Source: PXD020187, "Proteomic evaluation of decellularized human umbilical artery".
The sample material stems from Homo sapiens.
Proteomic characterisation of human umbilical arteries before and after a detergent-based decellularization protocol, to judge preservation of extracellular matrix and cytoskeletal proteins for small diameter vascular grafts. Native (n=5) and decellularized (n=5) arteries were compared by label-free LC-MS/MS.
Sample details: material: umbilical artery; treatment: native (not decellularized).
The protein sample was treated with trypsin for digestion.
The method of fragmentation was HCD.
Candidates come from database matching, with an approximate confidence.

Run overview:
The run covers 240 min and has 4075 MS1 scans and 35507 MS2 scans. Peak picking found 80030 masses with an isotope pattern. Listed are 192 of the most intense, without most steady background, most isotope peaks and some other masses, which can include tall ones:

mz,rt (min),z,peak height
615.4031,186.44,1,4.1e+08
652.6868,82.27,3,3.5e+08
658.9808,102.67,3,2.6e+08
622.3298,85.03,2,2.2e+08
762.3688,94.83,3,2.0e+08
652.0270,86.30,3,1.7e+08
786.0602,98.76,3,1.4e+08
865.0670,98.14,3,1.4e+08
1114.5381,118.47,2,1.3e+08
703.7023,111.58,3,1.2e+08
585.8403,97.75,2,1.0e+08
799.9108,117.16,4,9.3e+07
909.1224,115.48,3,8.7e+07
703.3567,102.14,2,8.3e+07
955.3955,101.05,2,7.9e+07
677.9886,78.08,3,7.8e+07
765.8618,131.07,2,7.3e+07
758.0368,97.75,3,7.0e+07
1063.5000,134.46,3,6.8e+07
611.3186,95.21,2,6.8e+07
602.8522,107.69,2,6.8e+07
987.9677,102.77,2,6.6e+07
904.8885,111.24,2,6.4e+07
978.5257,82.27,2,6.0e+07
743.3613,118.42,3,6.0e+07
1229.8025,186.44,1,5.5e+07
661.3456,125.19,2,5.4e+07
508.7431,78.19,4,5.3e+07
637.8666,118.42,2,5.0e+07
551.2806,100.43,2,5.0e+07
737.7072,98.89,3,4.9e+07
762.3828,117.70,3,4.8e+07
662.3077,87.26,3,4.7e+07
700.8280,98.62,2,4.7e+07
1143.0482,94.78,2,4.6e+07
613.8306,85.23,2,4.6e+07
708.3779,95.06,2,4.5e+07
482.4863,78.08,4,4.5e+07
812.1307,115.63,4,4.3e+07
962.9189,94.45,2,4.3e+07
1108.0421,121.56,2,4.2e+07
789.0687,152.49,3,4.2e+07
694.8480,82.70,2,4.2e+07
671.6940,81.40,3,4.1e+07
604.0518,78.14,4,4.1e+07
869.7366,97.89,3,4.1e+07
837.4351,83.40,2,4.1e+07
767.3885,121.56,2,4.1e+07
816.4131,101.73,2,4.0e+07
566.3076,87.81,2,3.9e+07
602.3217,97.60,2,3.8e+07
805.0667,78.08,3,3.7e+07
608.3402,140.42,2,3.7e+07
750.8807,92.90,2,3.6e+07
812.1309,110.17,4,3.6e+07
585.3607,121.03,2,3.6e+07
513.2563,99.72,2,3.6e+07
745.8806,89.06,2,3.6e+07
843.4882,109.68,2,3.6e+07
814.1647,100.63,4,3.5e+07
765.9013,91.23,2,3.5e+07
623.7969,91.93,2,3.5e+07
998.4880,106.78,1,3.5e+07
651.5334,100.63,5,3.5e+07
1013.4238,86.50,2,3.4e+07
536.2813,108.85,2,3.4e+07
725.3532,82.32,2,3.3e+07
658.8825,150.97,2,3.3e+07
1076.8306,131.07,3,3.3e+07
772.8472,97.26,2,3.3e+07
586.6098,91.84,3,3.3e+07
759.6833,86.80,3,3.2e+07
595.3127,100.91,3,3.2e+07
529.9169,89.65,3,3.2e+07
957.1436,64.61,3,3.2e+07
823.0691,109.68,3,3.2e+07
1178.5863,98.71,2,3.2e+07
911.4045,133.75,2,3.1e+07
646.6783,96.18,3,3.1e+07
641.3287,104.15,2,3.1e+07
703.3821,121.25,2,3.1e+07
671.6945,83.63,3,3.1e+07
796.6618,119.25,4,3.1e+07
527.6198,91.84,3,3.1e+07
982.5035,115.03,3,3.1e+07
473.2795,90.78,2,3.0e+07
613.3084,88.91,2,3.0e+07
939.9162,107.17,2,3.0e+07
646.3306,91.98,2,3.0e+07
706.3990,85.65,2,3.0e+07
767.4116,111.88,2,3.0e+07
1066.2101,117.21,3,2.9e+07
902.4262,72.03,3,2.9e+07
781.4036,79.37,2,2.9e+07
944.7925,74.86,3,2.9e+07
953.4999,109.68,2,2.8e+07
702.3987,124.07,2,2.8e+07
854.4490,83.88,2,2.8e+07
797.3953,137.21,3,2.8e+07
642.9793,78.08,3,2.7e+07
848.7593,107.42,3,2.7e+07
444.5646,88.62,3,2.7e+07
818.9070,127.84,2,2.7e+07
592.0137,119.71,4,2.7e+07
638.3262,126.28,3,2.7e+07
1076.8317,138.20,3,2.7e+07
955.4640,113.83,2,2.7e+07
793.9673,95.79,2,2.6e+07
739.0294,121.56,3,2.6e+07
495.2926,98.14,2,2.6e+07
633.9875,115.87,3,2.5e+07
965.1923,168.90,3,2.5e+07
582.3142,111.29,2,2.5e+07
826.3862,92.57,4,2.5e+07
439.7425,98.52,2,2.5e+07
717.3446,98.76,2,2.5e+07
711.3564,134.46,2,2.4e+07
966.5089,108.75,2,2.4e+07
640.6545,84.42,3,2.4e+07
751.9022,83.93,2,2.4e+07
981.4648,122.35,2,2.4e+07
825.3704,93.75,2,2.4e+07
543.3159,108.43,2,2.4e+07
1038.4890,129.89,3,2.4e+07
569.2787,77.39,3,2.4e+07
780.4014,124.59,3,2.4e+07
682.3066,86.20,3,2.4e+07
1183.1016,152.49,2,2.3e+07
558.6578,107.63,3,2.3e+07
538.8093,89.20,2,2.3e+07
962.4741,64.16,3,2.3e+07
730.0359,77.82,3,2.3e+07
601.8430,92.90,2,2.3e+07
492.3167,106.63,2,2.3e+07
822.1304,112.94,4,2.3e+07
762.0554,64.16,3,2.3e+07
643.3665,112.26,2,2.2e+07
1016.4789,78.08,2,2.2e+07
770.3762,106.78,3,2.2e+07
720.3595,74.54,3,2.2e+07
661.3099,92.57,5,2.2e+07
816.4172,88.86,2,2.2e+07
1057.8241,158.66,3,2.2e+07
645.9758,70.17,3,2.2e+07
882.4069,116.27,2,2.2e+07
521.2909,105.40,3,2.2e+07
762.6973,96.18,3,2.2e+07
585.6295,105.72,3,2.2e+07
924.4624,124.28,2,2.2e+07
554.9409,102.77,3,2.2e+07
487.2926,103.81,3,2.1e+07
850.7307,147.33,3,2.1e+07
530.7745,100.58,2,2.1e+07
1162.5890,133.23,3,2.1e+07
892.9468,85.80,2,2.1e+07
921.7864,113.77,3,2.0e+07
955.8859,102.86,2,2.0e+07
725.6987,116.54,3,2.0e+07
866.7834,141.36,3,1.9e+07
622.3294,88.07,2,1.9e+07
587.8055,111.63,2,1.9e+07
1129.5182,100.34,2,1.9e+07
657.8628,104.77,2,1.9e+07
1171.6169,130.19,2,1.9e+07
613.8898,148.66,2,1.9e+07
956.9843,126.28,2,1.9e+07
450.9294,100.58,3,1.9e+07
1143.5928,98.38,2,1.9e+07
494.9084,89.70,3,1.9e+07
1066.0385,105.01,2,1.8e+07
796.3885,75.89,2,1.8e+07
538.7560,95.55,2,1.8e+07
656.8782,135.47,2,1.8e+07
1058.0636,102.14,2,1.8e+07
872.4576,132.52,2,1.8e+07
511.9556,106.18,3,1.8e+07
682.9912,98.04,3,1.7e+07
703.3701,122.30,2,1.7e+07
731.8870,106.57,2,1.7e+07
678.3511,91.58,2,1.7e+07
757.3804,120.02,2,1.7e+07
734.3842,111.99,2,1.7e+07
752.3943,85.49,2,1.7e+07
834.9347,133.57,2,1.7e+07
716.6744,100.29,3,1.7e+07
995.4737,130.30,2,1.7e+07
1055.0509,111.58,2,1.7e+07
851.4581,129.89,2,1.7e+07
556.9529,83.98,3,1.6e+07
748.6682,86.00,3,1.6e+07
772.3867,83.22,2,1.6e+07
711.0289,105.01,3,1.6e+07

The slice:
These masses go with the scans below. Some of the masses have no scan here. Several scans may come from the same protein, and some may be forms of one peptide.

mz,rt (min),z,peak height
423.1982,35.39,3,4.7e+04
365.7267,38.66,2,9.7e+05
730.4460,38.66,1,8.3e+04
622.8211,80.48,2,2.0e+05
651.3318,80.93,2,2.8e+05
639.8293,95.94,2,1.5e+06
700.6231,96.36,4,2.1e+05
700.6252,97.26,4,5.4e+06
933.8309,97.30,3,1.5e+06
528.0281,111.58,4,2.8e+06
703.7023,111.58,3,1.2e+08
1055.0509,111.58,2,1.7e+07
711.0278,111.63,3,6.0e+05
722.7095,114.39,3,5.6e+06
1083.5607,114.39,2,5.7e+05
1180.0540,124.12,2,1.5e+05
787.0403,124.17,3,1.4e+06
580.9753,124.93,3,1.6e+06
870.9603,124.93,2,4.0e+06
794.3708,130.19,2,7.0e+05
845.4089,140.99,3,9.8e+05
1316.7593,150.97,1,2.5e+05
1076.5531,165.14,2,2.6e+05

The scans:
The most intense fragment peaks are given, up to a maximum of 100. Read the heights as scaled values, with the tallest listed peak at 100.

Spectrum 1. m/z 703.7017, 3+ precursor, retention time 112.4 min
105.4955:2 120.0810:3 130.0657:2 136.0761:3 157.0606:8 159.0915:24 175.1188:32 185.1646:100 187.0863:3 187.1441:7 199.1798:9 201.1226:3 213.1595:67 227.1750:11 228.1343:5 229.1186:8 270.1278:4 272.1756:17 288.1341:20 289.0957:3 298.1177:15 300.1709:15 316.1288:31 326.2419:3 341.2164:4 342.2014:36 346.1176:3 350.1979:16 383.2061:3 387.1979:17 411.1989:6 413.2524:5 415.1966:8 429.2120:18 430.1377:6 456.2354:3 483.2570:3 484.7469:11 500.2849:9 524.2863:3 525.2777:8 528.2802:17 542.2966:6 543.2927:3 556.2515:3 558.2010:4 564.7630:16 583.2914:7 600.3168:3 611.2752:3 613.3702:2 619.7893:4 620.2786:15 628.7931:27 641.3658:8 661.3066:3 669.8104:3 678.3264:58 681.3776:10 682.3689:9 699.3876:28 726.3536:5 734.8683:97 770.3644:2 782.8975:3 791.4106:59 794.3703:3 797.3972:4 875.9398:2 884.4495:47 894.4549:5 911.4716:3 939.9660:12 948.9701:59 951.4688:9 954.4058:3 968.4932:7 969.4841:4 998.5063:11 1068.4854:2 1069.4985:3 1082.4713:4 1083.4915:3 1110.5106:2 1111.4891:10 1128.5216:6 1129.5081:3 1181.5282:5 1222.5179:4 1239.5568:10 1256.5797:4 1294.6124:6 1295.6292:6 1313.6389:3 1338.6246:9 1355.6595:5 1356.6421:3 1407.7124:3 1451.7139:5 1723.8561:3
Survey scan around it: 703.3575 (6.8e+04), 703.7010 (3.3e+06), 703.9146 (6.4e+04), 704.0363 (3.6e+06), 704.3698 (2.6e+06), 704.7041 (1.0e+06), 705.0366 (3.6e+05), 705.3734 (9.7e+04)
Fragment matches: 185.16 is a_2, 734.87 is y_13++, 213.16 is b_2, 791.41 is y_14++, 948.97 is y_16++, 678.33 is y_12++, 884.45 is y_15++, 342.20 is b_3, 175.12 is y_1, 316.13 is EW internal, 699.39 is y_6, 628.79 is y_11++, 159.09 is imm W, 288.13 is EW-CO internal, 429.21 is EWI internal, 272.18 is WI-CO internal, 387.20 is y_3, 528.28 is b_4, 564.76 is y_10++, 350.20 is y_6++, 300.17 is WI internal, 620.28 is y_11-NH3++, 298.12 is EW-H2O internal, 939.97 is y_16-H2O++, 998.51 is y_17++, 484.75 is y_9++, 227.18 is II internal, 1239.56 is y_11-NH3, 681.38 is y_6-H2O, 1111.49 is y_10-NH3, 500.28 is a_4, 1338.62 is y_12-NH3, 951.47 is y_9-NH3, 199.18 is II-CO internal, 415.20 is VEW internal, 525.28 is PDVGR internal, 641.37 is b_5, 229.12 is VE internal, 583.29 is y_5-NH3, 968.49 is y_9, 430.14 is C(+57.02)GPD internal, 411.20 is EWI-H2O internal, 542.30 is EWII internal, 1128.52 is y_10, 413.25 is WII internal, 228.13 is VQ internal, 1451.71 is y_13-NH3, 726.35 is y_13-NH3++, 341.22 is IVQ internal, 619.79 is y_11-H2O++, 1256.58 is y_11, 911.47 is y_8, 326.24 is IIV internal, 600.32 is y_5, 556.25 is y_10-NH3++, 782.90 is y_14-NH3++, 456.24 is y_8++, 201.12 is VE-CO internal, 289.10 is QC(+57.02) internal, 346.12 is QC(+57.02)G internal, 669.81 is y_12-NH3++, 875.94 is y_15-NH3++, 1110.51 is y_10-H2O, 613.37 is a_5
Peptide call: LVEWIIVQC(+57.02)GPDVGRPDR [0.99]

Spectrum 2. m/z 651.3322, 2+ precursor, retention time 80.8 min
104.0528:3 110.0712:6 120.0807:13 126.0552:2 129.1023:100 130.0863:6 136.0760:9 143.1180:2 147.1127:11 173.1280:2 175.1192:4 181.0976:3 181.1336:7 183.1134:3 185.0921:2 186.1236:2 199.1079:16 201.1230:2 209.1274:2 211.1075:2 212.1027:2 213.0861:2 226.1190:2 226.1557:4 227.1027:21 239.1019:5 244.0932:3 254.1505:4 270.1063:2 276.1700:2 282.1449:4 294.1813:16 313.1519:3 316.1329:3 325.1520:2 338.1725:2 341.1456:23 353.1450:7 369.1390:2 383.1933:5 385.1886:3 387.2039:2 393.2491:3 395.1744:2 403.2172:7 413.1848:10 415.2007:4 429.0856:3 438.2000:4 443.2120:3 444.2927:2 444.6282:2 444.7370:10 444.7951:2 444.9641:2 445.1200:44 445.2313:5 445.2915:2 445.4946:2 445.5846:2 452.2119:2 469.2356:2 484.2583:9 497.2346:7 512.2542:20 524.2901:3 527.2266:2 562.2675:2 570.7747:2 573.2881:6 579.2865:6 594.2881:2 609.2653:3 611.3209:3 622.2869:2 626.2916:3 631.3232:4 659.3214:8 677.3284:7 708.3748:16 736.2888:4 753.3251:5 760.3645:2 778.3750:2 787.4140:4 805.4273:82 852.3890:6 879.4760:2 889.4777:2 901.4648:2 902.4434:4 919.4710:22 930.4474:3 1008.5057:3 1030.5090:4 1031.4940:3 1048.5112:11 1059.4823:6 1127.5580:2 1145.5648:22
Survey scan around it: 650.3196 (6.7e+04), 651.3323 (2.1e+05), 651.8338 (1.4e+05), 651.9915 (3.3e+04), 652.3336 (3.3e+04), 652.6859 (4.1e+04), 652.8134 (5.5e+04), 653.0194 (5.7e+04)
Fragment matches: 129.10 is a_1, 805.43 is y_7, 341.15 is PEN internal, 1145.56 is y_10, 919.47 is y_8, 227.10 is PE internal, 512.25 is PPSMV internal, 294.18 is y_2, 708.37 is y_6, 199.11 is PE-CO internal, 120.08 is imm F, 147.11 is y_1, 1048.51 is y_9, 413.18 is PPSM internal, 659.32 is PPSMVF internal, 497.23 is b_4, 403.22 is y_7++, 130.09 is y_1-NH3, 573.29 is y_10++, 383.19 is b_3, 254.15 is b_2, 282.14 is PPS internal, 787.41 is y_7-H2O, 902.44 is y_8-NH3, 415.20 is PSMV internal, 1030.51 is y_9-H2O, 226.16 is a_2, 438.20 is PENP internal, 393.25 is y_3, 104.05 is imm M, 524.29 is y_4, 611.32 is y_5, 1031.49 is y_9-NH3, 244.09 is EN internal, 316.13 is PSM internal, 562.27 is PSMVF internal, 760.36 is b_7-H2O, 212.10 is NP internal, 594.29 is b_5, 1127.56 is y_10-H2O, 185.09 is PS internal, 622.29 is PENPPS internal, 778.38 is b_7, 276.17 is y_2-H2O, 901.46 is y_8-H2O
Peptide call: (+57.02)-VPENPPSMVFK [0.90]

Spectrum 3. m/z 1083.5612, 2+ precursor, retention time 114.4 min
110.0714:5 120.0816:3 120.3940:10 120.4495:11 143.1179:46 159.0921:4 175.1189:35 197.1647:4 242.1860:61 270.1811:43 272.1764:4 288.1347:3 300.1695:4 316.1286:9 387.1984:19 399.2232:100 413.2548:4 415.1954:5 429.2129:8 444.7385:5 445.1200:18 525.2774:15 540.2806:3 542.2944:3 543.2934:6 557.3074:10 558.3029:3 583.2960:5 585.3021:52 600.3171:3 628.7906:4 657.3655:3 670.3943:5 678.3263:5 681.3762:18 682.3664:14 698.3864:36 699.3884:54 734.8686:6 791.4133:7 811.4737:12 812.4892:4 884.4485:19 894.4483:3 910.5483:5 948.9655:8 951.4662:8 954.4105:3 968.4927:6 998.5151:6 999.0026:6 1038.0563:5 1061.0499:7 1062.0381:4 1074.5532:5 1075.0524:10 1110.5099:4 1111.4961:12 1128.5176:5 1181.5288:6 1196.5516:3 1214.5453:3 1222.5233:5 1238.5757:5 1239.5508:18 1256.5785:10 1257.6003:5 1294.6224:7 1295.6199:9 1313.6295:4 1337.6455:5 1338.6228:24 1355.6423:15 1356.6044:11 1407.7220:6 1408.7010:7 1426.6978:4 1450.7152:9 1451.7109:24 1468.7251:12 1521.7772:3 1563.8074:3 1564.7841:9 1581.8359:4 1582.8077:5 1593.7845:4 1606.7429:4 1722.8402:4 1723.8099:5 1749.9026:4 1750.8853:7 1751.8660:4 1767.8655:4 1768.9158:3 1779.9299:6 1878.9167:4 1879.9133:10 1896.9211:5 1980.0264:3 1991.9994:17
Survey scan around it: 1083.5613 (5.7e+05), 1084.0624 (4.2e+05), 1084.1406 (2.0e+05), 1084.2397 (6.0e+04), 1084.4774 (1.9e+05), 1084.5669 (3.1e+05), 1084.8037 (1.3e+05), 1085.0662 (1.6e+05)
Compared with scan 1, the neutral mass is about 57.02 Da heavier. Recurring here: scan 1's y_11, y_11++, y_12++, y_13++, y_14++, y_15++, y_16++ and y_17++. Moved by the same mass: that scan's b_2 to 270.18, b_3 to 399.22, b_4 to 585.30, b_5 to 698.39.
Fragment matches: 399.22 is b_3, 242.19 is a_2, 699.39 is y_6, 585.30 is b_4, 143.12 is a_1, 270.18 is b_2, 698.39 is b_5, 175.12 is y_1, 1338.62 is y_12-NH3, 1451.71 is y_13-NH3, 387.20 is y_3, 884.45 is y_15++, 1239.55 is y_11-NH3, 681.38 is y_6-H2O, 1992.00 is b_17, 1355.64 is y_12, 525.28 is PDVGR internal, 682.37 is y_6-NH3, 811.47 is b_6, 1111.50 is y_10-NH3, 1468.73 is y_13, 1879.91 is y_16-NH3, 557.31 is a_4, 1075.05 is p-NH3++, 1256.58 is y_11, 1450.72 is b_12-NH3, 316.13 is EW internal, 1564.78 is y_14-NH3, 948.97 is y_16++, 951.47 is y_9-NH3, 429.21 is EWI internal, 1750.89 is y_15-NH3, 791.41 is y_14++, 968.49 is y_9, 998.52 is y_17++, 734.87 is y_13++, 1779.93 is b_15, 543.29 is y_4, 678.33 is y_12++, 670.39 is a_5, 1896.92 is y_16, 415.20 is VEW internal, 583.30 is y_5-NH3, 1337.65 is y_12-H2O, 1238.58 is y_11-H2O, 1074.55 is p-H2O++, 1128.52 is y_10, 910.55 is b_7, 300.17 is WI internal, 1878.92 is y_16-H2O, 1767.87 is y_15, 1581.84 is y_14, 272.18 is WI-CO internal, 1749.90 is y_15-H2O, 628.79 is y_11++, 159.09 is imm W, 1110.51 is y_10-H2O, 413.25 is WII internal, 894.45 is y_8-NH3, 288.13 is EW-CO internal, 1563.81 is y_14-H2O, 600.32 is y_5, 542.29 is EWII internal
Peptide call: (+57.02)-LVEWIIVQC(+57.02)GPDVGRPDR [0.90]

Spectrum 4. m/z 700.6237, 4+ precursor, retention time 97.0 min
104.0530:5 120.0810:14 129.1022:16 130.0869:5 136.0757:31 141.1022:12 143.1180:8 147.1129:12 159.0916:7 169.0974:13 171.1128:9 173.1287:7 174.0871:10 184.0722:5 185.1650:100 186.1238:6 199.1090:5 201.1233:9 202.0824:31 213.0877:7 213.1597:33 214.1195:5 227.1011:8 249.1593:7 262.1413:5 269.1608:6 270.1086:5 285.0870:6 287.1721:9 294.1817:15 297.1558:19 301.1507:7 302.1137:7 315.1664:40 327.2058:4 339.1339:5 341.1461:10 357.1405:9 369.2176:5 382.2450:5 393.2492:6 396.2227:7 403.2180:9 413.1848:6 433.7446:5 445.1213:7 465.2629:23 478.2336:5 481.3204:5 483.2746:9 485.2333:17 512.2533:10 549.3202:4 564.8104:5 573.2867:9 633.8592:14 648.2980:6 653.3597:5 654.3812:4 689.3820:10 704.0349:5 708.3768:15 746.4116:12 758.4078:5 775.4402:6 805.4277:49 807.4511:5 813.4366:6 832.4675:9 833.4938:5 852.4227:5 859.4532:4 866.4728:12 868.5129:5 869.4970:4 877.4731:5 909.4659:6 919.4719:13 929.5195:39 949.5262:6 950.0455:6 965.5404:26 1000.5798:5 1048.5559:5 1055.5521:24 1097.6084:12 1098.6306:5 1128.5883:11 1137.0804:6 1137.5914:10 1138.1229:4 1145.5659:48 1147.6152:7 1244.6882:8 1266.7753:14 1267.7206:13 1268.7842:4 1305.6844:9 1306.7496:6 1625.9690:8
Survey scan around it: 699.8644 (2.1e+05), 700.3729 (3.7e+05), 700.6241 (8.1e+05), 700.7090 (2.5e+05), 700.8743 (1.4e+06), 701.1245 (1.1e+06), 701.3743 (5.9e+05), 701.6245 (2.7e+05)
Against scan 2, the neutral mass is about 1497.82 Da heavier. Shared peaks include scan 2's y_2, y_3, y_6, y_7, y_7++, y_8, y_10 and y_10++.
Fragment matches: 185.17 is a_2, 805.43 is y_7, 1145.57 is y_10, 315.17 is NSL internal, 213.16 is b_2, 202.08 is NS internal, 136.08 is imm Y, 1055.55 is y_19++, 297.16 is y_5-H2O++, 485.23 is PDGSK internal, 129.10 is y_1-H2O, 294.18 is y_2, 708.38 is y_6, 120.08 is imm F, 919.47 is y_8, 147.11 is y_1, 174.09 is NS-CO internal, 512.25 is PPSMV internal, 341.15 is PEN internal, 1137.59 is y_20++ isotope, 403.22 is y_7++, 573.29 is y_10++, 201.12 is SL internal, 357.14 is PDGS internal, 227.10 is PE internal, 301.15 is VNS internal, 396.22 is b_4-H2O, 213.09 is PD internal, 173.13 is SL-CO internal, 413.18 is PPSM internal, 393.25 is y_3, 813.44 is y_14++, 1137.08 is y_20++, 186.12 is VN-CO internal, 270.11 is PDG internal, 382.25 is PVK(+57.02) internal, 704.03 is y_19+++, 214.12 is VN internal, 104.05 is imm M, 199.11 is PE-CO internal, 184.07 is NS-H2O internal, 130.09 is y_1-NH3, 327.21 is b_3
Peptide call: LVNSLYPDGSKPVK(+57.02)VPENPPSMVFK [0.65]; alternatively LVNSLYPDGSK(+57.02)PVKVPENPPSMVFK [0.05]

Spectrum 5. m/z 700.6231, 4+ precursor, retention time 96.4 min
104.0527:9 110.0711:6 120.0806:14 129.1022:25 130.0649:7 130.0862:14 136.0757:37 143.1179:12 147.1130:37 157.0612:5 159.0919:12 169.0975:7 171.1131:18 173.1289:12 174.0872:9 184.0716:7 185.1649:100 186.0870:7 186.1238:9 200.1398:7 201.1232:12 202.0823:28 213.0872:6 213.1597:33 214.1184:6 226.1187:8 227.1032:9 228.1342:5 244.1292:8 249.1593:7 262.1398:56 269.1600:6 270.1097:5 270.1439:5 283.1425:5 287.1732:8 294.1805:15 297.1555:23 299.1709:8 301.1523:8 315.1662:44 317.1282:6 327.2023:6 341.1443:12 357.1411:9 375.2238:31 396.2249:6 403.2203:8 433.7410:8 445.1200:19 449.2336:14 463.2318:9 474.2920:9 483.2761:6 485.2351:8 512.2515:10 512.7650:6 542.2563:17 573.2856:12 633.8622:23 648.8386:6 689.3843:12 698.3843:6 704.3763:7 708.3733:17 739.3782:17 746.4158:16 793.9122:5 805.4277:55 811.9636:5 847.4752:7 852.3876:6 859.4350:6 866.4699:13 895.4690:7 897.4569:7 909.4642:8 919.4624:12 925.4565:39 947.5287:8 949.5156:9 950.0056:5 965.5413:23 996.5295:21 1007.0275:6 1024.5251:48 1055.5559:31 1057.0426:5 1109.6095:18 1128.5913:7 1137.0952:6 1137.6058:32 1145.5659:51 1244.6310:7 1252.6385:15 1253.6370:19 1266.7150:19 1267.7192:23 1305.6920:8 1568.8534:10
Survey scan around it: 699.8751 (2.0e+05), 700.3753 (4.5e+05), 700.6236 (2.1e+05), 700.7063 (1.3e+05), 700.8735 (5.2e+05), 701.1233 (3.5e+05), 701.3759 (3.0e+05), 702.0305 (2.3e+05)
Against scan 2, this peptide measures about 1497.81 Da heavier. Recurring here: scan 2's y_1, y_2, y_6, y_7, y_7++, y_8, y_10 and y_10++.
Fragment matches: 185.16 is a_2, 805.43 is y_7, 1145.57 is y_10, 315.17 is NSL internal, 147.11 is y_1, 136.08 is imm Y, 213.16 is b_2, 1055.56 is y_19++, 129.10 is y_1-H2O, 297.16 is y_5-H2O++, 542.26 is PDGSK(+57.02) internal, 708.37 is y_6, 294.18 is y_2, 130.09 is y_1-NH3, 120.08 is imm F, 919.46 is y_8, 573.29 is y_10++, 341.14 is PEN internal, 512.25 is PPSMV internal, 1568.85 is y_14, 104.05 is imm M, 949.52 is y_17++, 357.14 is PDGS internal, 301.15 is VNS internal, 403.22 is y_7++, 1244.63 is y_11, 327.20 is b_3, 1137.10 is y_20++, 396.22 is b_4-H2O, 1007.03 is y_18++, 270.11 is PDG internal, 283.14 is VNS-H2O internal
Peptide call: LVNSLYPDGSK(+57.02)PVKVPENPPSMVFK [0.60]; alternatively LVNSLYPDGSKPVK(+57.02)VPENPPSMVFK [0.10]

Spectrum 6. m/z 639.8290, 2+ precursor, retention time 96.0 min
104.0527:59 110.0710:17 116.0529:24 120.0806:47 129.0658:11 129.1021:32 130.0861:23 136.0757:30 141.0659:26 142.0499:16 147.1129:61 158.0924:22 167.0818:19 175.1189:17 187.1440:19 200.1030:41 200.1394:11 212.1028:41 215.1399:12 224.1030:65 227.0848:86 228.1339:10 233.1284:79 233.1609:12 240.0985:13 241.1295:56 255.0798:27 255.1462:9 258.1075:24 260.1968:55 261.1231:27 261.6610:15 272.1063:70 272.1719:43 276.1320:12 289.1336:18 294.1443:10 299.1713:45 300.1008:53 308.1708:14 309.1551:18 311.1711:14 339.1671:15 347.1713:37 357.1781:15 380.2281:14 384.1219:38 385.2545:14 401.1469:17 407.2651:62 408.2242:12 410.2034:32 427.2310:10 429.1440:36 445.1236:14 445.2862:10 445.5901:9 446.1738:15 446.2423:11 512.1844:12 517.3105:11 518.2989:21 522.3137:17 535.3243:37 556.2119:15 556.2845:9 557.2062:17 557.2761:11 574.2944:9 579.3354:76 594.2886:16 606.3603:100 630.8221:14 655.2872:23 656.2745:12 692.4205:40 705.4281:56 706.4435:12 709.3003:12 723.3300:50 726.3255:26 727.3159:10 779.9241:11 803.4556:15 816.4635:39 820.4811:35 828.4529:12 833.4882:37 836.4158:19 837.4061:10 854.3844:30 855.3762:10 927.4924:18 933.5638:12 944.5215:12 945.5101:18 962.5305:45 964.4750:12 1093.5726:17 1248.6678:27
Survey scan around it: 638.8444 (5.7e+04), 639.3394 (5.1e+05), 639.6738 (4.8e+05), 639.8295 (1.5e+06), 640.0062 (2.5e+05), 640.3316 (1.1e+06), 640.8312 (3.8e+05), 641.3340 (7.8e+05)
Fragment matches: 606.36 is y_5, 407.27 is y_3, 147.11 is y_1, 104.05 is imm M, 705.43 is y_6, 260.20 is y_2, 300.10 is b_2-NH3, 120.08 is imm F, 299.17 is QVA internal, 962.53 is y_8, 816.46 is y_7-NH3, 833.49 is y_7, 535.32 is y_4, 347.17 is AQF internal, 429.14 is b_3-NH3, 129.10 is y_1-H2O, 854.38 is b_7-H2O, 726.33 is b_6-H2O, 655.29 is b_5-H2O, 130.09 is y_1-NH3, 518.30 is y_4-NH3, 945.51 is y_8-NH3, 289.13 is a_2, 557.21 is b_4-NH3, 446.17 is b_3, 357.18 is EQV internal, 339.17 is EQV-H2O internal, 630.82 is p-H2O++, 944.52 is y_8-H2O, 656.27 is b_5-NH3, 517.31 is y_4-H2O, 446.24 is VAQF internal, 427.23 is QVAQ internal
Peptide call: QM(+57.02)EQVAQFLK [0.50]; alternatively (+57.02)-QMEQVAQFLK [0.05]

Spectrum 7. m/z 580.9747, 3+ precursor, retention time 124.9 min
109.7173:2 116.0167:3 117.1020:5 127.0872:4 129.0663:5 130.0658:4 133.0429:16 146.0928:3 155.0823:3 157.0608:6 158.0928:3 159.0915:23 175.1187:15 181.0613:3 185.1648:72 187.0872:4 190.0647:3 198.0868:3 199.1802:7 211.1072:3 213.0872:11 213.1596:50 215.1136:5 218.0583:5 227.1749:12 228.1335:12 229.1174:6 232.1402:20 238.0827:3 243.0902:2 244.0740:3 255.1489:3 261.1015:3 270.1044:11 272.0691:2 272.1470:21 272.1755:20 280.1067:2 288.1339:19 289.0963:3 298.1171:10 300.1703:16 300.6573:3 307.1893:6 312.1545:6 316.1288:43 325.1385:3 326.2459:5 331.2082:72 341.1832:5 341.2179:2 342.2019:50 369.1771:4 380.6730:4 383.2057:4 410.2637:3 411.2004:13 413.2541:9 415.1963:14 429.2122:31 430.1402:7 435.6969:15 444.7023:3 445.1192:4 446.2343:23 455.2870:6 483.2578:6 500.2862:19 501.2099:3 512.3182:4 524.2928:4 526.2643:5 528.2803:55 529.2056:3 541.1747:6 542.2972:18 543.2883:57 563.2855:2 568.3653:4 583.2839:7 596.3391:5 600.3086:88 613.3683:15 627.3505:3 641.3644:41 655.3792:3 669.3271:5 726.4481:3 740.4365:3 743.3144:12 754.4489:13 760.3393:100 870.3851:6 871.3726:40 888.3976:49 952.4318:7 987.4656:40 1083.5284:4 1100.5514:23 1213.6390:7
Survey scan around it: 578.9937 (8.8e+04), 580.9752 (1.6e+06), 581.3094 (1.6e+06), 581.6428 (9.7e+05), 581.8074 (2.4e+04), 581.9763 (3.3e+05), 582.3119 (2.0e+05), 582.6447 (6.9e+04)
Relative to scan 1, the neutral mass is about 368.18 Da lighter. Recurring here: that scan's b_2, b_3, b_4, b_5 and y_1. Shifted by that mass, divided by the ion's charge: scan 1's y_5 to 232.14 (y_2 here), y_6 to 331.21 (y_3 here), y_8 to 543.29 (y_5 here), y_8++ to 272.15 (y_5++ here), y_9 to 600.31 (y_6 here).
Fragment matches: 760.34 is y_7, 600.31 is y_6, 185.16 is a_2, 331.21 is y_3, 543.29 is y_5, 528.28 is b_4, 213.16 is b_2, 342.20 is b_3, 888.40 is y_8, 316.13 is EW internal, 641.36 is b_5, 987.47 is y_9, 871.37 is y_8-NH3, 429.21 is y_4-NH3, 159.09 is imm W, 446.23 is y_4, 1100.55 is y_10, 272.15 is y_5++, 272.18 is WI-CO internal, 232.14 is y_2, 288.13 is EW-CO internal, 500.29 is a_4, 542.30 is EWII internal, 133.04 is imm C(cam), 300.17 is WI internal, 175.12 is y_1, 435.70 is y_8-H2O++, 613.37 is a_5, 415.20 is VEW internal, 754.45 is b_6, 228.13 is VQ internal, 227.17 is II internal, 743.31 is y_7-NH3, 213.09 is PD internal, 298.12 is EW-H2O internal, 413.25 is WII internal, 583.28 is y_6-NH3, 430.14 is C(+57.02)GPD internal, 1213.64 is y_11, 199.18 is II-CO internal, 870.39 is y_8-H2O, 229.12 is VE internal, 312.15 is PDV internal, 526.26 is y_5-NH3, 215.11 is y_2-NH3, 326.25 is IIV internal, 218.06 is C(+57.02)G internal, 512.32 is WIIV internal, 369.18 is GPDV internal, 127.09 is GP-CO internal, 1083.53 is y_10-NH3, 380.67 is y_7++, 211.11 is VE-H2O internal, 300.66 is y_6++, 158.09 is y_1-NH3, 190.06 is C(+57.02)G-CO internal, 444.70 is y_8++, 289.10 is QC(+57.02) internal, 261.10 is QC(+57.02)-CO internal, 155.08 is GP internal, 341.22 is IVQ internal
Peptide call: LVEWIIVQC(+57.02)GPDVGR [0.99]

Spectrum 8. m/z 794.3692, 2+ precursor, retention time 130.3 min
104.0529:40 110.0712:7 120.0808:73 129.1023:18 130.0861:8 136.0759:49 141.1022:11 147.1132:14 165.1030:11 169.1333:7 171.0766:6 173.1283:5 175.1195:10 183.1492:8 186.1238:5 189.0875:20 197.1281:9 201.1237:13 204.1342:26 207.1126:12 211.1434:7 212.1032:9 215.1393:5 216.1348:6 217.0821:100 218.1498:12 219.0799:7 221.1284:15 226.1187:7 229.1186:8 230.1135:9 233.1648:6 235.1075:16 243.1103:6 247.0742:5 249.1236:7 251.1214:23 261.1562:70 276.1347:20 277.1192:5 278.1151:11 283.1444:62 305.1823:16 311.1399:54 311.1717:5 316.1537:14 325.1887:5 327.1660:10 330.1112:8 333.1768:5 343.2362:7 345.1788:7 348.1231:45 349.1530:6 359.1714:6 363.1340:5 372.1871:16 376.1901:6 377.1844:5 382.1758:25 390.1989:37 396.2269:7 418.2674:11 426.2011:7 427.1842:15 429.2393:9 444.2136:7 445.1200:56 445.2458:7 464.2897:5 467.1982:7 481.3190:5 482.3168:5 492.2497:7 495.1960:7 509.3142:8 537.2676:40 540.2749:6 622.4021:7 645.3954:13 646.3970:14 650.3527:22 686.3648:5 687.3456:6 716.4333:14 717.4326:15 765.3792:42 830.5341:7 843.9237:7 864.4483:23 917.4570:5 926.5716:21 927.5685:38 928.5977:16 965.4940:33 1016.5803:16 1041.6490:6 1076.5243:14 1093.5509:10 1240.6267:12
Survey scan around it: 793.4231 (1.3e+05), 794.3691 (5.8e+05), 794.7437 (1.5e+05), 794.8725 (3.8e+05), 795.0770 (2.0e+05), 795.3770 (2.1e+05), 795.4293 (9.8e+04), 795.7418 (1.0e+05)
Fragment matches: 217.08 is b_2, 120.08 is imm F, 348.12 is b_3, 765.38 is y_6, 537.27 is y_4, 104.05 is imm M, 390.20 is y_3, 965.49 is y_8, 204.13 is y_2, 864.45 is y_7, 650.35 is y_5, 189.09 is a_2, 129.10 is y_1-H2O, 372.19 is y_3-H2O, 1076.52 is y_9-NH3, 316.15 is TVD internal, 147.11 is y_1, 1240.63 is y_10, 1093.55 is y_9, 330.11 is b_3-H2O, 130.09 is y_1-NH3, 467.20 is a_4, 495.20 is b_4, 376.19 is DLF internal, 359.17 is FQT-H2O internal, 186.12 is y_2-H2O, 377.18 is FQT internal
Peptide call: TDMFQTVDLFE(+57.02)GK [0.70]

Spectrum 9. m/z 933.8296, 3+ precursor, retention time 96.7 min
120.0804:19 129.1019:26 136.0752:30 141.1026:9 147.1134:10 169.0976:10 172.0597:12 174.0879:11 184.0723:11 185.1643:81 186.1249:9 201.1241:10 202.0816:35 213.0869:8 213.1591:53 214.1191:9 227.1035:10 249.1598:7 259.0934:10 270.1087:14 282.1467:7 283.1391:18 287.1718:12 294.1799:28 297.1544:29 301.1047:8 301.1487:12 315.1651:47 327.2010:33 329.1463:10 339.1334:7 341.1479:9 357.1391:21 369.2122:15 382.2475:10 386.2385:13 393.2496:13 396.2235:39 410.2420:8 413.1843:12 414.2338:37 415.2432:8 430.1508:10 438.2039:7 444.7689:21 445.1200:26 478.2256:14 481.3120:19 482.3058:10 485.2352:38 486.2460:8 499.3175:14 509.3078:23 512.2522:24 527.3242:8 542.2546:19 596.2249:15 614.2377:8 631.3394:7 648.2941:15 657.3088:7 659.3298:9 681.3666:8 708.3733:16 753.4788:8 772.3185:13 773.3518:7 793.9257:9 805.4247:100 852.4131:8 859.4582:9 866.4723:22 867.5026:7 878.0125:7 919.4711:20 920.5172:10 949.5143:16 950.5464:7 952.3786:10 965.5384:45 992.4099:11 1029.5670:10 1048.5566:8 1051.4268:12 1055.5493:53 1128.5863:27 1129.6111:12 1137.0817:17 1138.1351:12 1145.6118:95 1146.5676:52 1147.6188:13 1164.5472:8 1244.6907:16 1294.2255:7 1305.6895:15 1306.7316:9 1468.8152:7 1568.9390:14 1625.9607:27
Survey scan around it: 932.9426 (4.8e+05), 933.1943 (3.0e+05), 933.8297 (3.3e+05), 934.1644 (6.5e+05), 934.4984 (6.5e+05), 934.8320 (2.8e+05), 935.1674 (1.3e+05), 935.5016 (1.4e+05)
Fragment matches: 805.42 is y_7, 185.16 is a_2, 1055.55 is y_19++, 213.16 is b_2, 315.17 is NSL internal, 396.22 is b_4-H2O, 485.24 is PDGSK internal, 414.23 is b_4, 327.20 is b_3, 136.08 is imm Y, 297.15 is y_5-H2O++, 294.18 is y_2, 129.10 is y_1-H2O, 512.25 is PPSMV internal, 509.31 is b_5-H2O, 357.14 is PDGS internal, 919.47 is y_8, 481.31 is PVK(+57.02)V internal, 120.08 is imm F, 283.14 is VNS-H2O internal, 1137.08 is y_20++, 708.37 is y_6, 949.51 is y_17++, 478.23 is NSLY internal, 270.11 is PDG internal, 393.25 is y_3, 386.24 is a_4, 413.18 is PPSM internal, 301.15 is VNS internal, 147.11 is y_1, 527.32 is b_5, 282.15 is PPS internal
Peptide call: LVNSLYPDGSKPVK(+57.02)VPENPPSMVFK [0.35]; alternatively LVNSLYPDGSK(+57.02)PVKVPENPPSMVFK [0.30]

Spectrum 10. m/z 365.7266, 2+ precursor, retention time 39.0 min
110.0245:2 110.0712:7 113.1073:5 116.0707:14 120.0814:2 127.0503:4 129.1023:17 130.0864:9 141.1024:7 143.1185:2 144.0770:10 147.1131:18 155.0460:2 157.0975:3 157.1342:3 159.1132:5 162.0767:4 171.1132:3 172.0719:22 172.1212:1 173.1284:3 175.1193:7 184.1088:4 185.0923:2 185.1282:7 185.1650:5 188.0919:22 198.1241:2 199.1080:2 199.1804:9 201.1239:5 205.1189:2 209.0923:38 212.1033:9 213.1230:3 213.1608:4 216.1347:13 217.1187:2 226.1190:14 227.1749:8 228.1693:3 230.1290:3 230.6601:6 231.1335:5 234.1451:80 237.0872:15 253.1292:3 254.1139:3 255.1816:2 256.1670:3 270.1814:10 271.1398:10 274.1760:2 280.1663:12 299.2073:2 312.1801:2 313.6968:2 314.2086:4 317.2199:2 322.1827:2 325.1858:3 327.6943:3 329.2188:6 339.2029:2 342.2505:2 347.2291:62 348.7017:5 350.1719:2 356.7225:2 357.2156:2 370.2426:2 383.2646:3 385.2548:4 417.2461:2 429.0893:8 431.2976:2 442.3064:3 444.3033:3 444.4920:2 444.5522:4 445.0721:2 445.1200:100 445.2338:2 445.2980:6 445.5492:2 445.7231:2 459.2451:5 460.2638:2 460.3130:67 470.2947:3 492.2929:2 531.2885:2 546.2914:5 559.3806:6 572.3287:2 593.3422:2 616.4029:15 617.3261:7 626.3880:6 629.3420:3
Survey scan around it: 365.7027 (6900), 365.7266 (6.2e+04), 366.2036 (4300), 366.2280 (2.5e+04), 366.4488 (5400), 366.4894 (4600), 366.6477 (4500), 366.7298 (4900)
Fragment matches: 234.15 is y_2, 460.31 is y_4, 347.23 is y_3, 172.07 is b_2, 147.11 is y_1, 129.10 is y_1-H2O, 616.40 is y_6, 216.13 is y_2-H2O, 271.14 is b_3, 270.18 is GVI internal, 144.08 is a_2, 199.18 is IL-CO internal, 130.09 is y_1-NH3, 227.17 is IL internal, 559.38 is y_5, 230.66 is y_4++, 329.22 is y_3-H2O, 201.12 is LS internal, 185.17 is VI-CO internal, 213.16 is VI internal, 314.21 is ILS internal, 442.31 is y_4-H2O, 157.10 is GV internal, 253.13 is b_3-H2O, 173.13 is LS-CO internal, 254.11 is b_3-NH3, 383.26 is GVIL internal, 357.22 is p-NH3++, 356.72 is p-H2O++, 217.12 is y_2-NH3, 155.05 is b_2-NH3
Peptide call: NGVILSK [0.99]

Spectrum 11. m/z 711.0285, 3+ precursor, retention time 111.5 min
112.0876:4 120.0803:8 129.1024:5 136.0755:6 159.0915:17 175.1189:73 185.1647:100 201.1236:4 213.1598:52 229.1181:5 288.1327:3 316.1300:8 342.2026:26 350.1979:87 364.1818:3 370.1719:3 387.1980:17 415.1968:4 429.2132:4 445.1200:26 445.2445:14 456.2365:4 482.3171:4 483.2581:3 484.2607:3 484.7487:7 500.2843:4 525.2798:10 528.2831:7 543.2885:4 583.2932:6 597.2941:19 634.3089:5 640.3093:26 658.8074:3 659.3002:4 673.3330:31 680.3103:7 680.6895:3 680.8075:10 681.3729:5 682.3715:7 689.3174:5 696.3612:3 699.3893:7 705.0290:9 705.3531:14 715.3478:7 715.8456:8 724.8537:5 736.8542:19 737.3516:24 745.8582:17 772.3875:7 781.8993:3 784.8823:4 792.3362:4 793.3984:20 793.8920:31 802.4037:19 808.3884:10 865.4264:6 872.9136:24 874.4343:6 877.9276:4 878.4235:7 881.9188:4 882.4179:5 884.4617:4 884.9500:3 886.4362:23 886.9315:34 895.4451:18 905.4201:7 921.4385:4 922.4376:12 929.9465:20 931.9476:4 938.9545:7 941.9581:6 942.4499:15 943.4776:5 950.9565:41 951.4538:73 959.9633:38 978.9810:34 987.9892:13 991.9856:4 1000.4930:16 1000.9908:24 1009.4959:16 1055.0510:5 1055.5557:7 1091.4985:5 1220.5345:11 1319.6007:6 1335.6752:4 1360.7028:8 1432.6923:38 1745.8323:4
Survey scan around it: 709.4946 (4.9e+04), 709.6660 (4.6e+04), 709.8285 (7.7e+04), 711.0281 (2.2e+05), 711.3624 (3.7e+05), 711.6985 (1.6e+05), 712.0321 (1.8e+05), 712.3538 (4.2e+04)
Fragment matches: -
Peptide call: unknown

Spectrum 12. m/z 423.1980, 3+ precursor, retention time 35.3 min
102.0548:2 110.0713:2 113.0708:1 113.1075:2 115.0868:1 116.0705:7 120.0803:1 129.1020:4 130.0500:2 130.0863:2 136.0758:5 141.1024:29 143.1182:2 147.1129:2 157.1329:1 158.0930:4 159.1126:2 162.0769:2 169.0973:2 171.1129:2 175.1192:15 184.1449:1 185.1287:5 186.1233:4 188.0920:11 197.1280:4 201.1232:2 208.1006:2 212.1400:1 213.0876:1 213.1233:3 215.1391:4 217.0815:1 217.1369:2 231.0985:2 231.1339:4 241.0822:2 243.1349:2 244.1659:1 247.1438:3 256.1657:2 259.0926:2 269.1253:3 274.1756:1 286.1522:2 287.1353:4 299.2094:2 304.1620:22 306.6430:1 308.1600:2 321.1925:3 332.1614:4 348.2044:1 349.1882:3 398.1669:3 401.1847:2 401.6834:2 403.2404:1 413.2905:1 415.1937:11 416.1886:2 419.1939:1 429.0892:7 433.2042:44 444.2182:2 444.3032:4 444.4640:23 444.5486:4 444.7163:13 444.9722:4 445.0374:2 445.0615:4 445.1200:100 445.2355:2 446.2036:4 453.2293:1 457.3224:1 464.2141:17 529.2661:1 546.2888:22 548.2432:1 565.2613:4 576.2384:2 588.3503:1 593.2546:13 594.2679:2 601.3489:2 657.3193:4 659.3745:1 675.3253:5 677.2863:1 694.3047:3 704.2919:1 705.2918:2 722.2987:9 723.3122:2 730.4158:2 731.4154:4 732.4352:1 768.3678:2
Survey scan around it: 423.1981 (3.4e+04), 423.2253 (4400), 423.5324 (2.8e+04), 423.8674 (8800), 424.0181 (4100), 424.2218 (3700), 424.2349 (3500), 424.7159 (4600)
Fragment matches: 433.20 is y_3, 304.16 is y_2, 546.29 is y_4, 464.21 is b_3, 175.12 is y_1, 593.25 is b_4, 415.19 is y_3-H2O, 722.30 is b_5, 136.08 is imm Y, 675.33 is y_5, 158.09 is y_1-NH3, 446.20 is b_3-H2O, 565.26 is a_4, 186.12 is b_1, 287.14 is y_2-NH3, 657.32 is y_5-H2O, 332.16 is b_2-NH3, 321.19 is a_2, 694.30 is a_5, 349.19 is b_2, 286.15 is y_2-H2O, 208.10 is y_3-H2O++, 102.05 is imm E, 704.29 is b_5-H2O, 529.27 is y_4-NH3
Peptide call: (+57.02)-KYDEELEER [0.75]; alternatively K(+57.02)YDEELEER [0.10]

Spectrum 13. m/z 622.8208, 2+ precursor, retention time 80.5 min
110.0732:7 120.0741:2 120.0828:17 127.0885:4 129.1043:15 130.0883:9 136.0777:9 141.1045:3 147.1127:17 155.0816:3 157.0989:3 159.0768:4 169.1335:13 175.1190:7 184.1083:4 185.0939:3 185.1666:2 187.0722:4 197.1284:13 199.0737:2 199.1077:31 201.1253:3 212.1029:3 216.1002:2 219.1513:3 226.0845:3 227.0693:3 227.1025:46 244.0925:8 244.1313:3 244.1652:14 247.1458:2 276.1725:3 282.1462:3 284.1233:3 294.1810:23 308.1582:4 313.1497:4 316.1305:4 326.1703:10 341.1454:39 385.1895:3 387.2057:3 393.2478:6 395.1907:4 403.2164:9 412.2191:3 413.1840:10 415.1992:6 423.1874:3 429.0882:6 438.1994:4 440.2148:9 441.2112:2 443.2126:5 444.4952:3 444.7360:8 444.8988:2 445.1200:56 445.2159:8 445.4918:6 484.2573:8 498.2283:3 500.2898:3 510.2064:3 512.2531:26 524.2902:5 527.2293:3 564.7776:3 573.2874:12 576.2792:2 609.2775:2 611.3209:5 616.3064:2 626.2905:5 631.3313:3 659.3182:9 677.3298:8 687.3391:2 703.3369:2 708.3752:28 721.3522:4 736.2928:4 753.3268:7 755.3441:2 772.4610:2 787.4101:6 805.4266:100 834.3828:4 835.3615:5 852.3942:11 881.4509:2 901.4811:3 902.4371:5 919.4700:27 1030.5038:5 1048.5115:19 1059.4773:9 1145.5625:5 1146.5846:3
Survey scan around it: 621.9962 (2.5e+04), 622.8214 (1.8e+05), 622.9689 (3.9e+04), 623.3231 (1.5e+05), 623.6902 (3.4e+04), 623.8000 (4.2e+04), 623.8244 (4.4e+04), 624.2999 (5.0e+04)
Compared with scan 2, the neutral mass is about 57.02 Da lighter. Shared peaks include that scan's y_5, y_6, y_7, y_7++, y_8, y_9, y_10 and y_10++. Shifted by that mass: that scan's b_2 to 197.13, b_3 to 326.17, b_4 to 440.21, b_7 to 721.35.
Fragment matches: 805.43 is y_7, 227.10 is PE internal, 341.15 is PEN internal, 199.11 is PE-CO internal, 708.38 is y_6, 919.47 is y_8, 512.25 is PPSMV internal, 294.18 is y_2, 1048.51 is y_9, 147.11 is y_1, 120.08 is imm F, 197.13 is b_2, 169.13 is a_2, 573.29 is y_10++, 852.39 is b_8, 413.18 is PPSM internal, 326.17 is b_3, 440.21 is b_4, 130.09 is y_1-NH3, 403.22 is y_7++, 659.32 is PPSMVF internal, 244.09 is EN internal, 415.20 is PSMV internal, 393.25 is y_3, 787.41 is y_7-H2O, 1145.56 is y_10, 1030.50 is y_9-H2O, 835.36 is b_8-NH3, 611.32 is y_5, 524.29 is y_4, 902.44 is y_8-NH3, 316.13 is PSM internal, 438.20 is PENP internal, 721.35 is b_7, 308.16 is b_3-H2O, 184.11 is NP-CO internal, 834.38 is b_8-H2O, 564.78 is y_10-NH3++, 412.22 is a_4, 212.10 is NP internal, 185.09 is PS internal, 423.19 is b_4-NH3, 276.17 is y_2-H2O, 157.10 is PS-CO internal, 282.15 is PPS internal, 219.15 is VF-CO internal, 703.34 is b_7-H2O, 616.31 is b_6-H2O, 247.15 is VF internal
Peptide call: VPENPPSMVFK [0.99]

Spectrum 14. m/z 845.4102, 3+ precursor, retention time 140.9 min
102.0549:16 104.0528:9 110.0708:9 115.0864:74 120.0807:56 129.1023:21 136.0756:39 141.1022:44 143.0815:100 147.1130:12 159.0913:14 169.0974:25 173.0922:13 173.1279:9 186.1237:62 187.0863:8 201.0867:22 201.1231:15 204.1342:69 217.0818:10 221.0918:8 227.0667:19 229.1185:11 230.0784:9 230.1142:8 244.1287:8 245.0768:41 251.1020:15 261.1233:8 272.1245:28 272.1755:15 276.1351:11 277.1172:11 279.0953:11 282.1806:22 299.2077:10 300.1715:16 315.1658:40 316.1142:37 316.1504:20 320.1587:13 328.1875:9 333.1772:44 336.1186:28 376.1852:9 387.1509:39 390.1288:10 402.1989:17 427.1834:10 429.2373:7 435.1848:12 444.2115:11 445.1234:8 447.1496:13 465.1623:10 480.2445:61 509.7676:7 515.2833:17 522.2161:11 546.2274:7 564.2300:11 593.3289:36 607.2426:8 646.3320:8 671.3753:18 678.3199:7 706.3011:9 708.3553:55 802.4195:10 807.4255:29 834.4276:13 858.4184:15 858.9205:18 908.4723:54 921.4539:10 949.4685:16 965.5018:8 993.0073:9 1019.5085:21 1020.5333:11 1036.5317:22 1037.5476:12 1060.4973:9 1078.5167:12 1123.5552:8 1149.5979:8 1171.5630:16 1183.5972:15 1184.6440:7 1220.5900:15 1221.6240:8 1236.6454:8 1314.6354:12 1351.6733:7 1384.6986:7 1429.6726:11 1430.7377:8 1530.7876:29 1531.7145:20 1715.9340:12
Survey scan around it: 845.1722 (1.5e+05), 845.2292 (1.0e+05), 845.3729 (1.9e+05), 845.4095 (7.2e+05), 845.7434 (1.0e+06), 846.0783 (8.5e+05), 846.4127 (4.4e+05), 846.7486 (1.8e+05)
Fragment matches: 143.08 is b_2, 115.09 is a_2, 204.13 is y_2, 186.12 is y_2-H2O, 480.24 is y_4, 120.08 is imm F, 708.36 is y_6, 908.47 is y_8, 333.18 is y_3, 245.08 is ED internal, 315.17 is y_3-H2O, 136.08 is imm Y, 387.15 is b_4, 316.11 is AED internal, 593.33 is y_5, 807.43 is y_7, 272.12 is b_3, 336.12 is DYG internal, 1036.53 is y_9, 201.09 is AE internal, 1019.51 is y_9-NH3, 129.10 is y_1-H2O, 316.15 is y_3-NH3, 227.07 is ED-H2O internal, 858.92 is y_14++ isotope, 402.20 is K(+57.02)TD internal, 515.28 is IK(+57.02)TD internal, 102.05 is imm E, 251.10 is DY-CO internal, 1183.60 is y_10, 201.12 is TV internal, 1220.59 is b_11, 858.42 is y_14++, 173.09 is AE-CO internal, 320.16 is YGV internal, 1314.64 is y_11, 435.18 is DYGV internal, 147.11 is y_1, 276.14 is FQ internal, 277.12 is FE internal, 1429.67 is y_12, 229.12 is DL internal, 279.10 is DY internal, 444.21 is QTVD internal, 217.08 is TD internal, 465.16 is EDYG internal, 299.21 is IK(+57.02) internal, 706.30 is b_7, 376.19 is DLF internal, 104.05 is imm M, 993.01 is y_17++, 328.19 is VDL internal, 173.13 is TV-CO internal, 221.09 is YG internal, 230.11 is QT internal, 244.13 is a_3, 509.77 is y_9-H2O++, 429.24 is TVDL internal
Peptide call: AAEDYGVIK(+57.02)TDMFQTVDLFEGK [0.70]

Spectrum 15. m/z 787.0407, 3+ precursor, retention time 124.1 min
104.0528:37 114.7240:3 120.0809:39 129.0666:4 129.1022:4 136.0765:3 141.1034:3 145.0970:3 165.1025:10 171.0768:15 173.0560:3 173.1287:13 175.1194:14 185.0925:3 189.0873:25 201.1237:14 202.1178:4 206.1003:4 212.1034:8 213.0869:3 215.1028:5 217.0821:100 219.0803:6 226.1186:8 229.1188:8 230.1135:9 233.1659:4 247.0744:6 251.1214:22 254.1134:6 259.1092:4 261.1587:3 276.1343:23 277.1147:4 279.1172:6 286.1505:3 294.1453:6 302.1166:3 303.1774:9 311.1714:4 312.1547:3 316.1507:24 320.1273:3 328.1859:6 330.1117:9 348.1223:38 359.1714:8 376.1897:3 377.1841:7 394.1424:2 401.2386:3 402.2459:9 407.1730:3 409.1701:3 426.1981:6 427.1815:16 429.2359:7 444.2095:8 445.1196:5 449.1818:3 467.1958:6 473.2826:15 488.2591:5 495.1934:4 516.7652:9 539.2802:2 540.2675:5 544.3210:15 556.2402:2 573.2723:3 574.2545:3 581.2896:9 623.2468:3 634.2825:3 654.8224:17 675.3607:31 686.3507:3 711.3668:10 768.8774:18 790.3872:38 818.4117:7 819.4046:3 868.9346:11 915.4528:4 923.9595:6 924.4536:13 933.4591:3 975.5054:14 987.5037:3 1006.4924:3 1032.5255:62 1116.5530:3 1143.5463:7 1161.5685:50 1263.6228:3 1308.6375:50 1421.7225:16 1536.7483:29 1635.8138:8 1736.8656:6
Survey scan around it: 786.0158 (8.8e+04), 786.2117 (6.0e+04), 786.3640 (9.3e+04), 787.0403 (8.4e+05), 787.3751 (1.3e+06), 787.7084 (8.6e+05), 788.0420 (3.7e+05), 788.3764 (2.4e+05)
Fragment matches: 217.08 is b_2, 1032.53 is y_9, 1161.57 is y_10, 1308.64 is y_11, 120.08 is imm F, 348.12 is b_3, 790.39 is y_7, 104.05 is imm M, 675.36 is y_6, 1536.75 is y_13, 189.09 is a_2, 316.15 is TVD internal, 276.13 is FQ internal, 251.12 is MF-CO internal, 768.88 is y_13++, 654.82 is y_11++, 1421.72 is y_12, 544.32 is y_5, 473.28 is y_4, 201.12 is TV internal, 175.12 is y_1, 975.51 is y_8, 173.13 is TV-CO internal, 924.45 is y_16-NH3++, 868.93 is y_15++, 711.37 is y_12++, 303.18 is y_2, 516.77 is y_9++, 402.25 is y_3, 581.29 is y_10++, 330.11 is b_3-H2O, 230.11 is QT internal, 444.21 is QTVD internal, 1635.81 is y_14, 229.12 is DL internal, 212.10 is QT-H2O internal, 359.17 is FQT-H2O internal, 818.41 is y_14++, 429.24 is TVDL internal, 377.18 is FQT internal, 1736.87 is y_15, 219.08 is DM-CO internal, 467.20 is a_4, 923.96 is y_16-H2O++, 328.19 is VDL internal, 247.07 is DM internal, 279.12 is MF internal, 215.10 is VD internal, 488.26 is y_8++, 495.19 is b_4, 202.12 is QT-CO internal, 233.17 is LF-CO internal, 376.19 is DLF internal, 286.15 is y_2-NH3, 320.13 is a_3, 407.17 is MFQ internal, 1006.49 is y_17++, 261.16 is LF internal, 623.25 is b_5, 394.14 is DMF internal
Peptide call: TDMFQTVDLFEGK(+57.02)DMAAVQR [0.90]

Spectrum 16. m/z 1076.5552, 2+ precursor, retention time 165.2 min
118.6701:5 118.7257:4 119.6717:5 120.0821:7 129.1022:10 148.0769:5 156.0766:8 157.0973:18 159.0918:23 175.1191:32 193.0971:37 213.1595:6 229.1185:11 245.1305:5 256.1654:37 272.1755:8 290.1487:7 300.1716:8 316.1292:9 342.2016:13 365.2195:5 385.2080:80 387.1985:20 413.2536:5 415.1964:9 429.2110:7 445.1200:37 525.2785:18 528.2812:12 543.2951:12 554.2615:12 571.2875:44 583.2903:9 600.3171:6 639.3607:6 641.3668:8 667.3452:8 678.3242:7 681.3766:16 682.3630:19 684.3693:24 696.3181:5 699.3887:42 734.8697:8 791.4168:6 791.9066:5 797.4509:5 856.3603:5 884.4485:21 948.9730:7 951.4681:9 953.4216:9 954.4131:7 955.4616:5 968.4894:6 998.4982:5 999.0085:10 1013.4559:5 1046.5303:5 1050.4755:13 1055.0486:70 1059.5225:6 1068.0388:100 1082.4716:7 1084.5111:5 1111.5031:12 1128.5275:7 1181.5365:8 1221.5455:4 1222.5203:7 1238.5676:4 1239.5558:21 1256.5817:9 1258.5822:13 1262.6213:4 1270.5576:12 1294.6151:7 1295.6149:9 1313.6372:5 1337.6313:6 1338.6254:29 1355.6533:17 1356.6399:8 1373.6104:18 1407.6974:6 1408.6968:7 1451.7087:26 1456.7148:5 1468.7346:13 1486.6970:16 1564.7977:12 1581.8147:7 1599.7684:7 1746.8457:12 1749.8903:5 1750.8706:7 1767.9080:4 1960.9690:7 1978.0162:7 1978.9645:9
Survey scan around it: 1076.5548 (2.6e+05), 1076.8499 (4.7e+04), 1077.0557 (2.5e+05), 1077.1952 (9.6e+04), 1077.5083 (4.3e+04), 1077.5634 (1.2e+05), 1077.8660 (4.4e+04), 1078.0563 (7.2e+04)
Against scan 3, this peptide measures about 14.01 Da lighter. Shared peaks include scan 3's y_12++, y_13, y_13++, y_14, y_14++, y_15++, y_16++ and y_17++. Shifted by that mass: scan 3's b_2 to 256.17, b_3 to 385.21, b_4 to 571.29, b_5 to 684.37, b_6 to 797.45.
Fragment matches: 1068.04 is p-NH3++, 385.21 is b_3, 571.29 is b_4, 699.39 is y_6, 256.17 is b_2, 175.12 is y_1, 1338.63 is y_12-NH3, 1451.71 is y_13-NH3, 684.37 is b_5, 159.09 is imm W, 884.45 is y_15++, 1239.56 is y_11-NH3, 387.20 is y_3, 682.36 is y_6-NH3, 157.10 is b_1, 525.28 is PDVGR internal, 1355.65 is y_12, 681.38 is y_6-H2O, 1468.73 is y_13, 1564.80 is y_14-NH3, 543.30 is y_4, 1111.50 is y_10-NH3, 528.28 is VEWI internal, 229.12 is VE internal, 999.01 is y_17++ isotope, 129.10 is a_1, 316.13 is EW internal, 1978.96 is y_17-NH3, 951.47 is y_9-NH3, 1256.58 is y_11, 583.29 is y_5-NH3, 415.20 is VEW internal, 300.17 is WI internal, 734.87 is y_13++, 272.18 is WI-CO internal, 1128.53 is y_10, 429.21 is EWI internal, 290.15 is y_2, 1960.97 is b_17-NH3, 1581.81 is y_14, 678.32 is y_12++, 948.97 is y_16++, 1750.87 is y_15-NH3, 600.32 is y_5, 1337.63 is y_12-H2O, 791.42 is y_14++, 968.49 is y_9, 213.16 is IV internal, 1749.89 is y_15-H2O, 413.25 is WII internal, 998.50 is y_17++, 797.45 is b_6, 1767.91 is y_15, 1238.57 is y_11-H2O
Peptide call: (+43.01)-LVEWIIVQC(+57.02)GPDVGRPDR [0.90]

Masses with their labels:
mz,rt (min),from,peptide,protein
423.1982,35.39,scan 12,(+57.02)-KYDEELEER (site uncertain),TAGLN
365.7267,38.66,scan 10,NGVILSK,TAGLN
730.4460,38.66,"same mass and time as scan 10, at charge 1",NGVILSK,TAGLN
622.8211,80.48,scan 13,VPENPPSMVFK,TAGLN
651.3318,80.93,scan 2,(+57.02)-VPENPPSMVFK,TAGLN
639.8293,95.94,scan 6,QM(+57.02)EQVAQFLK (only a guess),"TAGLN, if the peptide is right"
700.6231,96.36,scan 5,LVNSLYPDGSK(+57.02)PVKVPENPPSMVFK (uncertain),"TAGLN, if the peptide is right"
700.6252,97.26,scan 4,LVNSLYPDGSKPVK(+57.02)VPENPPSMVFK (uncertain),"TAGLN, if the peptide is right"
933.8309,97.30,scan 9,LVNSLYPDGSKPVK(+57.02)VPENPPSMVFK (only a guess),"TAGLN, if the peptide is right"
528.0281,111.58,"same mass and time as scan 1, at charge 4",LVEWIIVQC(+57.02)GPDVGRPDR,TAGLN
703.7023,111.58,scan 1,LVEWIIVQC(+57.02)GPDVGRPDR,TAGLN
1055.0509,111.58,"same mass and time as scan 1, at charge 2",LVEWIIVQC(+57.02)GPDVGRPDR,TAGLN
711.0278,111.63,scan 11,not assigned,-
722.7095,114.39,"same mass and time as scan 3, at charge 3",(+57.02)-LVEWIIVQC(+57.02)GPDVGRPDR,TAGLN
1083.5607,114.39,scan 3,(+57.02)-LVEWIIVQC(+57.02)GPDVGRPDR,TAGLN
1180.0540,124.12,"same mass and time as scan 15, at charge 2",TDMFQTVDLFEGK(+57.02)DMAAVQR,TAGLN
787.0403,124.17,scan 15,TDMFQTVDLFEGK(+57.02)DMAAVQR,TAGLN
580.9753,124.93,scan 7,LVEWIIVQC(+57.02)GPDVGR,TAGLN
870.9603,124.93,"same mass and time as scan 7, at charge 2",LVEWIIVQC(+57.02)GPDVGR,TAGLN
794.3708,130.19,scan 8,TDMFQTVDLFE(+57.02)GK (uncertain),"TAGLN, if the peptide is right"
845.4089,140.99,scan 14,AAEDYGVIK(+57.02)TDMFQTVDLFEGK (uncertain),"TAGLN, if the peptide is right"
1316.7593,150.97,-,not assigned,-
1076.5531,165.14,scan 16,(+43.01)-LVEWIIVQC(+57.02)GPDVGRPDR,TAGLN

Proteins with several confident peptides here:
- Scans 1, 2, 3, 7, 10, 12, 13, 15 and 16: 6 peptides of Transgelin (TAGLN, Q01995). These scans cover residues 21-47, 58-64, 79-89 and 109-128 of its 201 residues. Scans 4, 5, 6, 8, 9 and 14 may belong here too.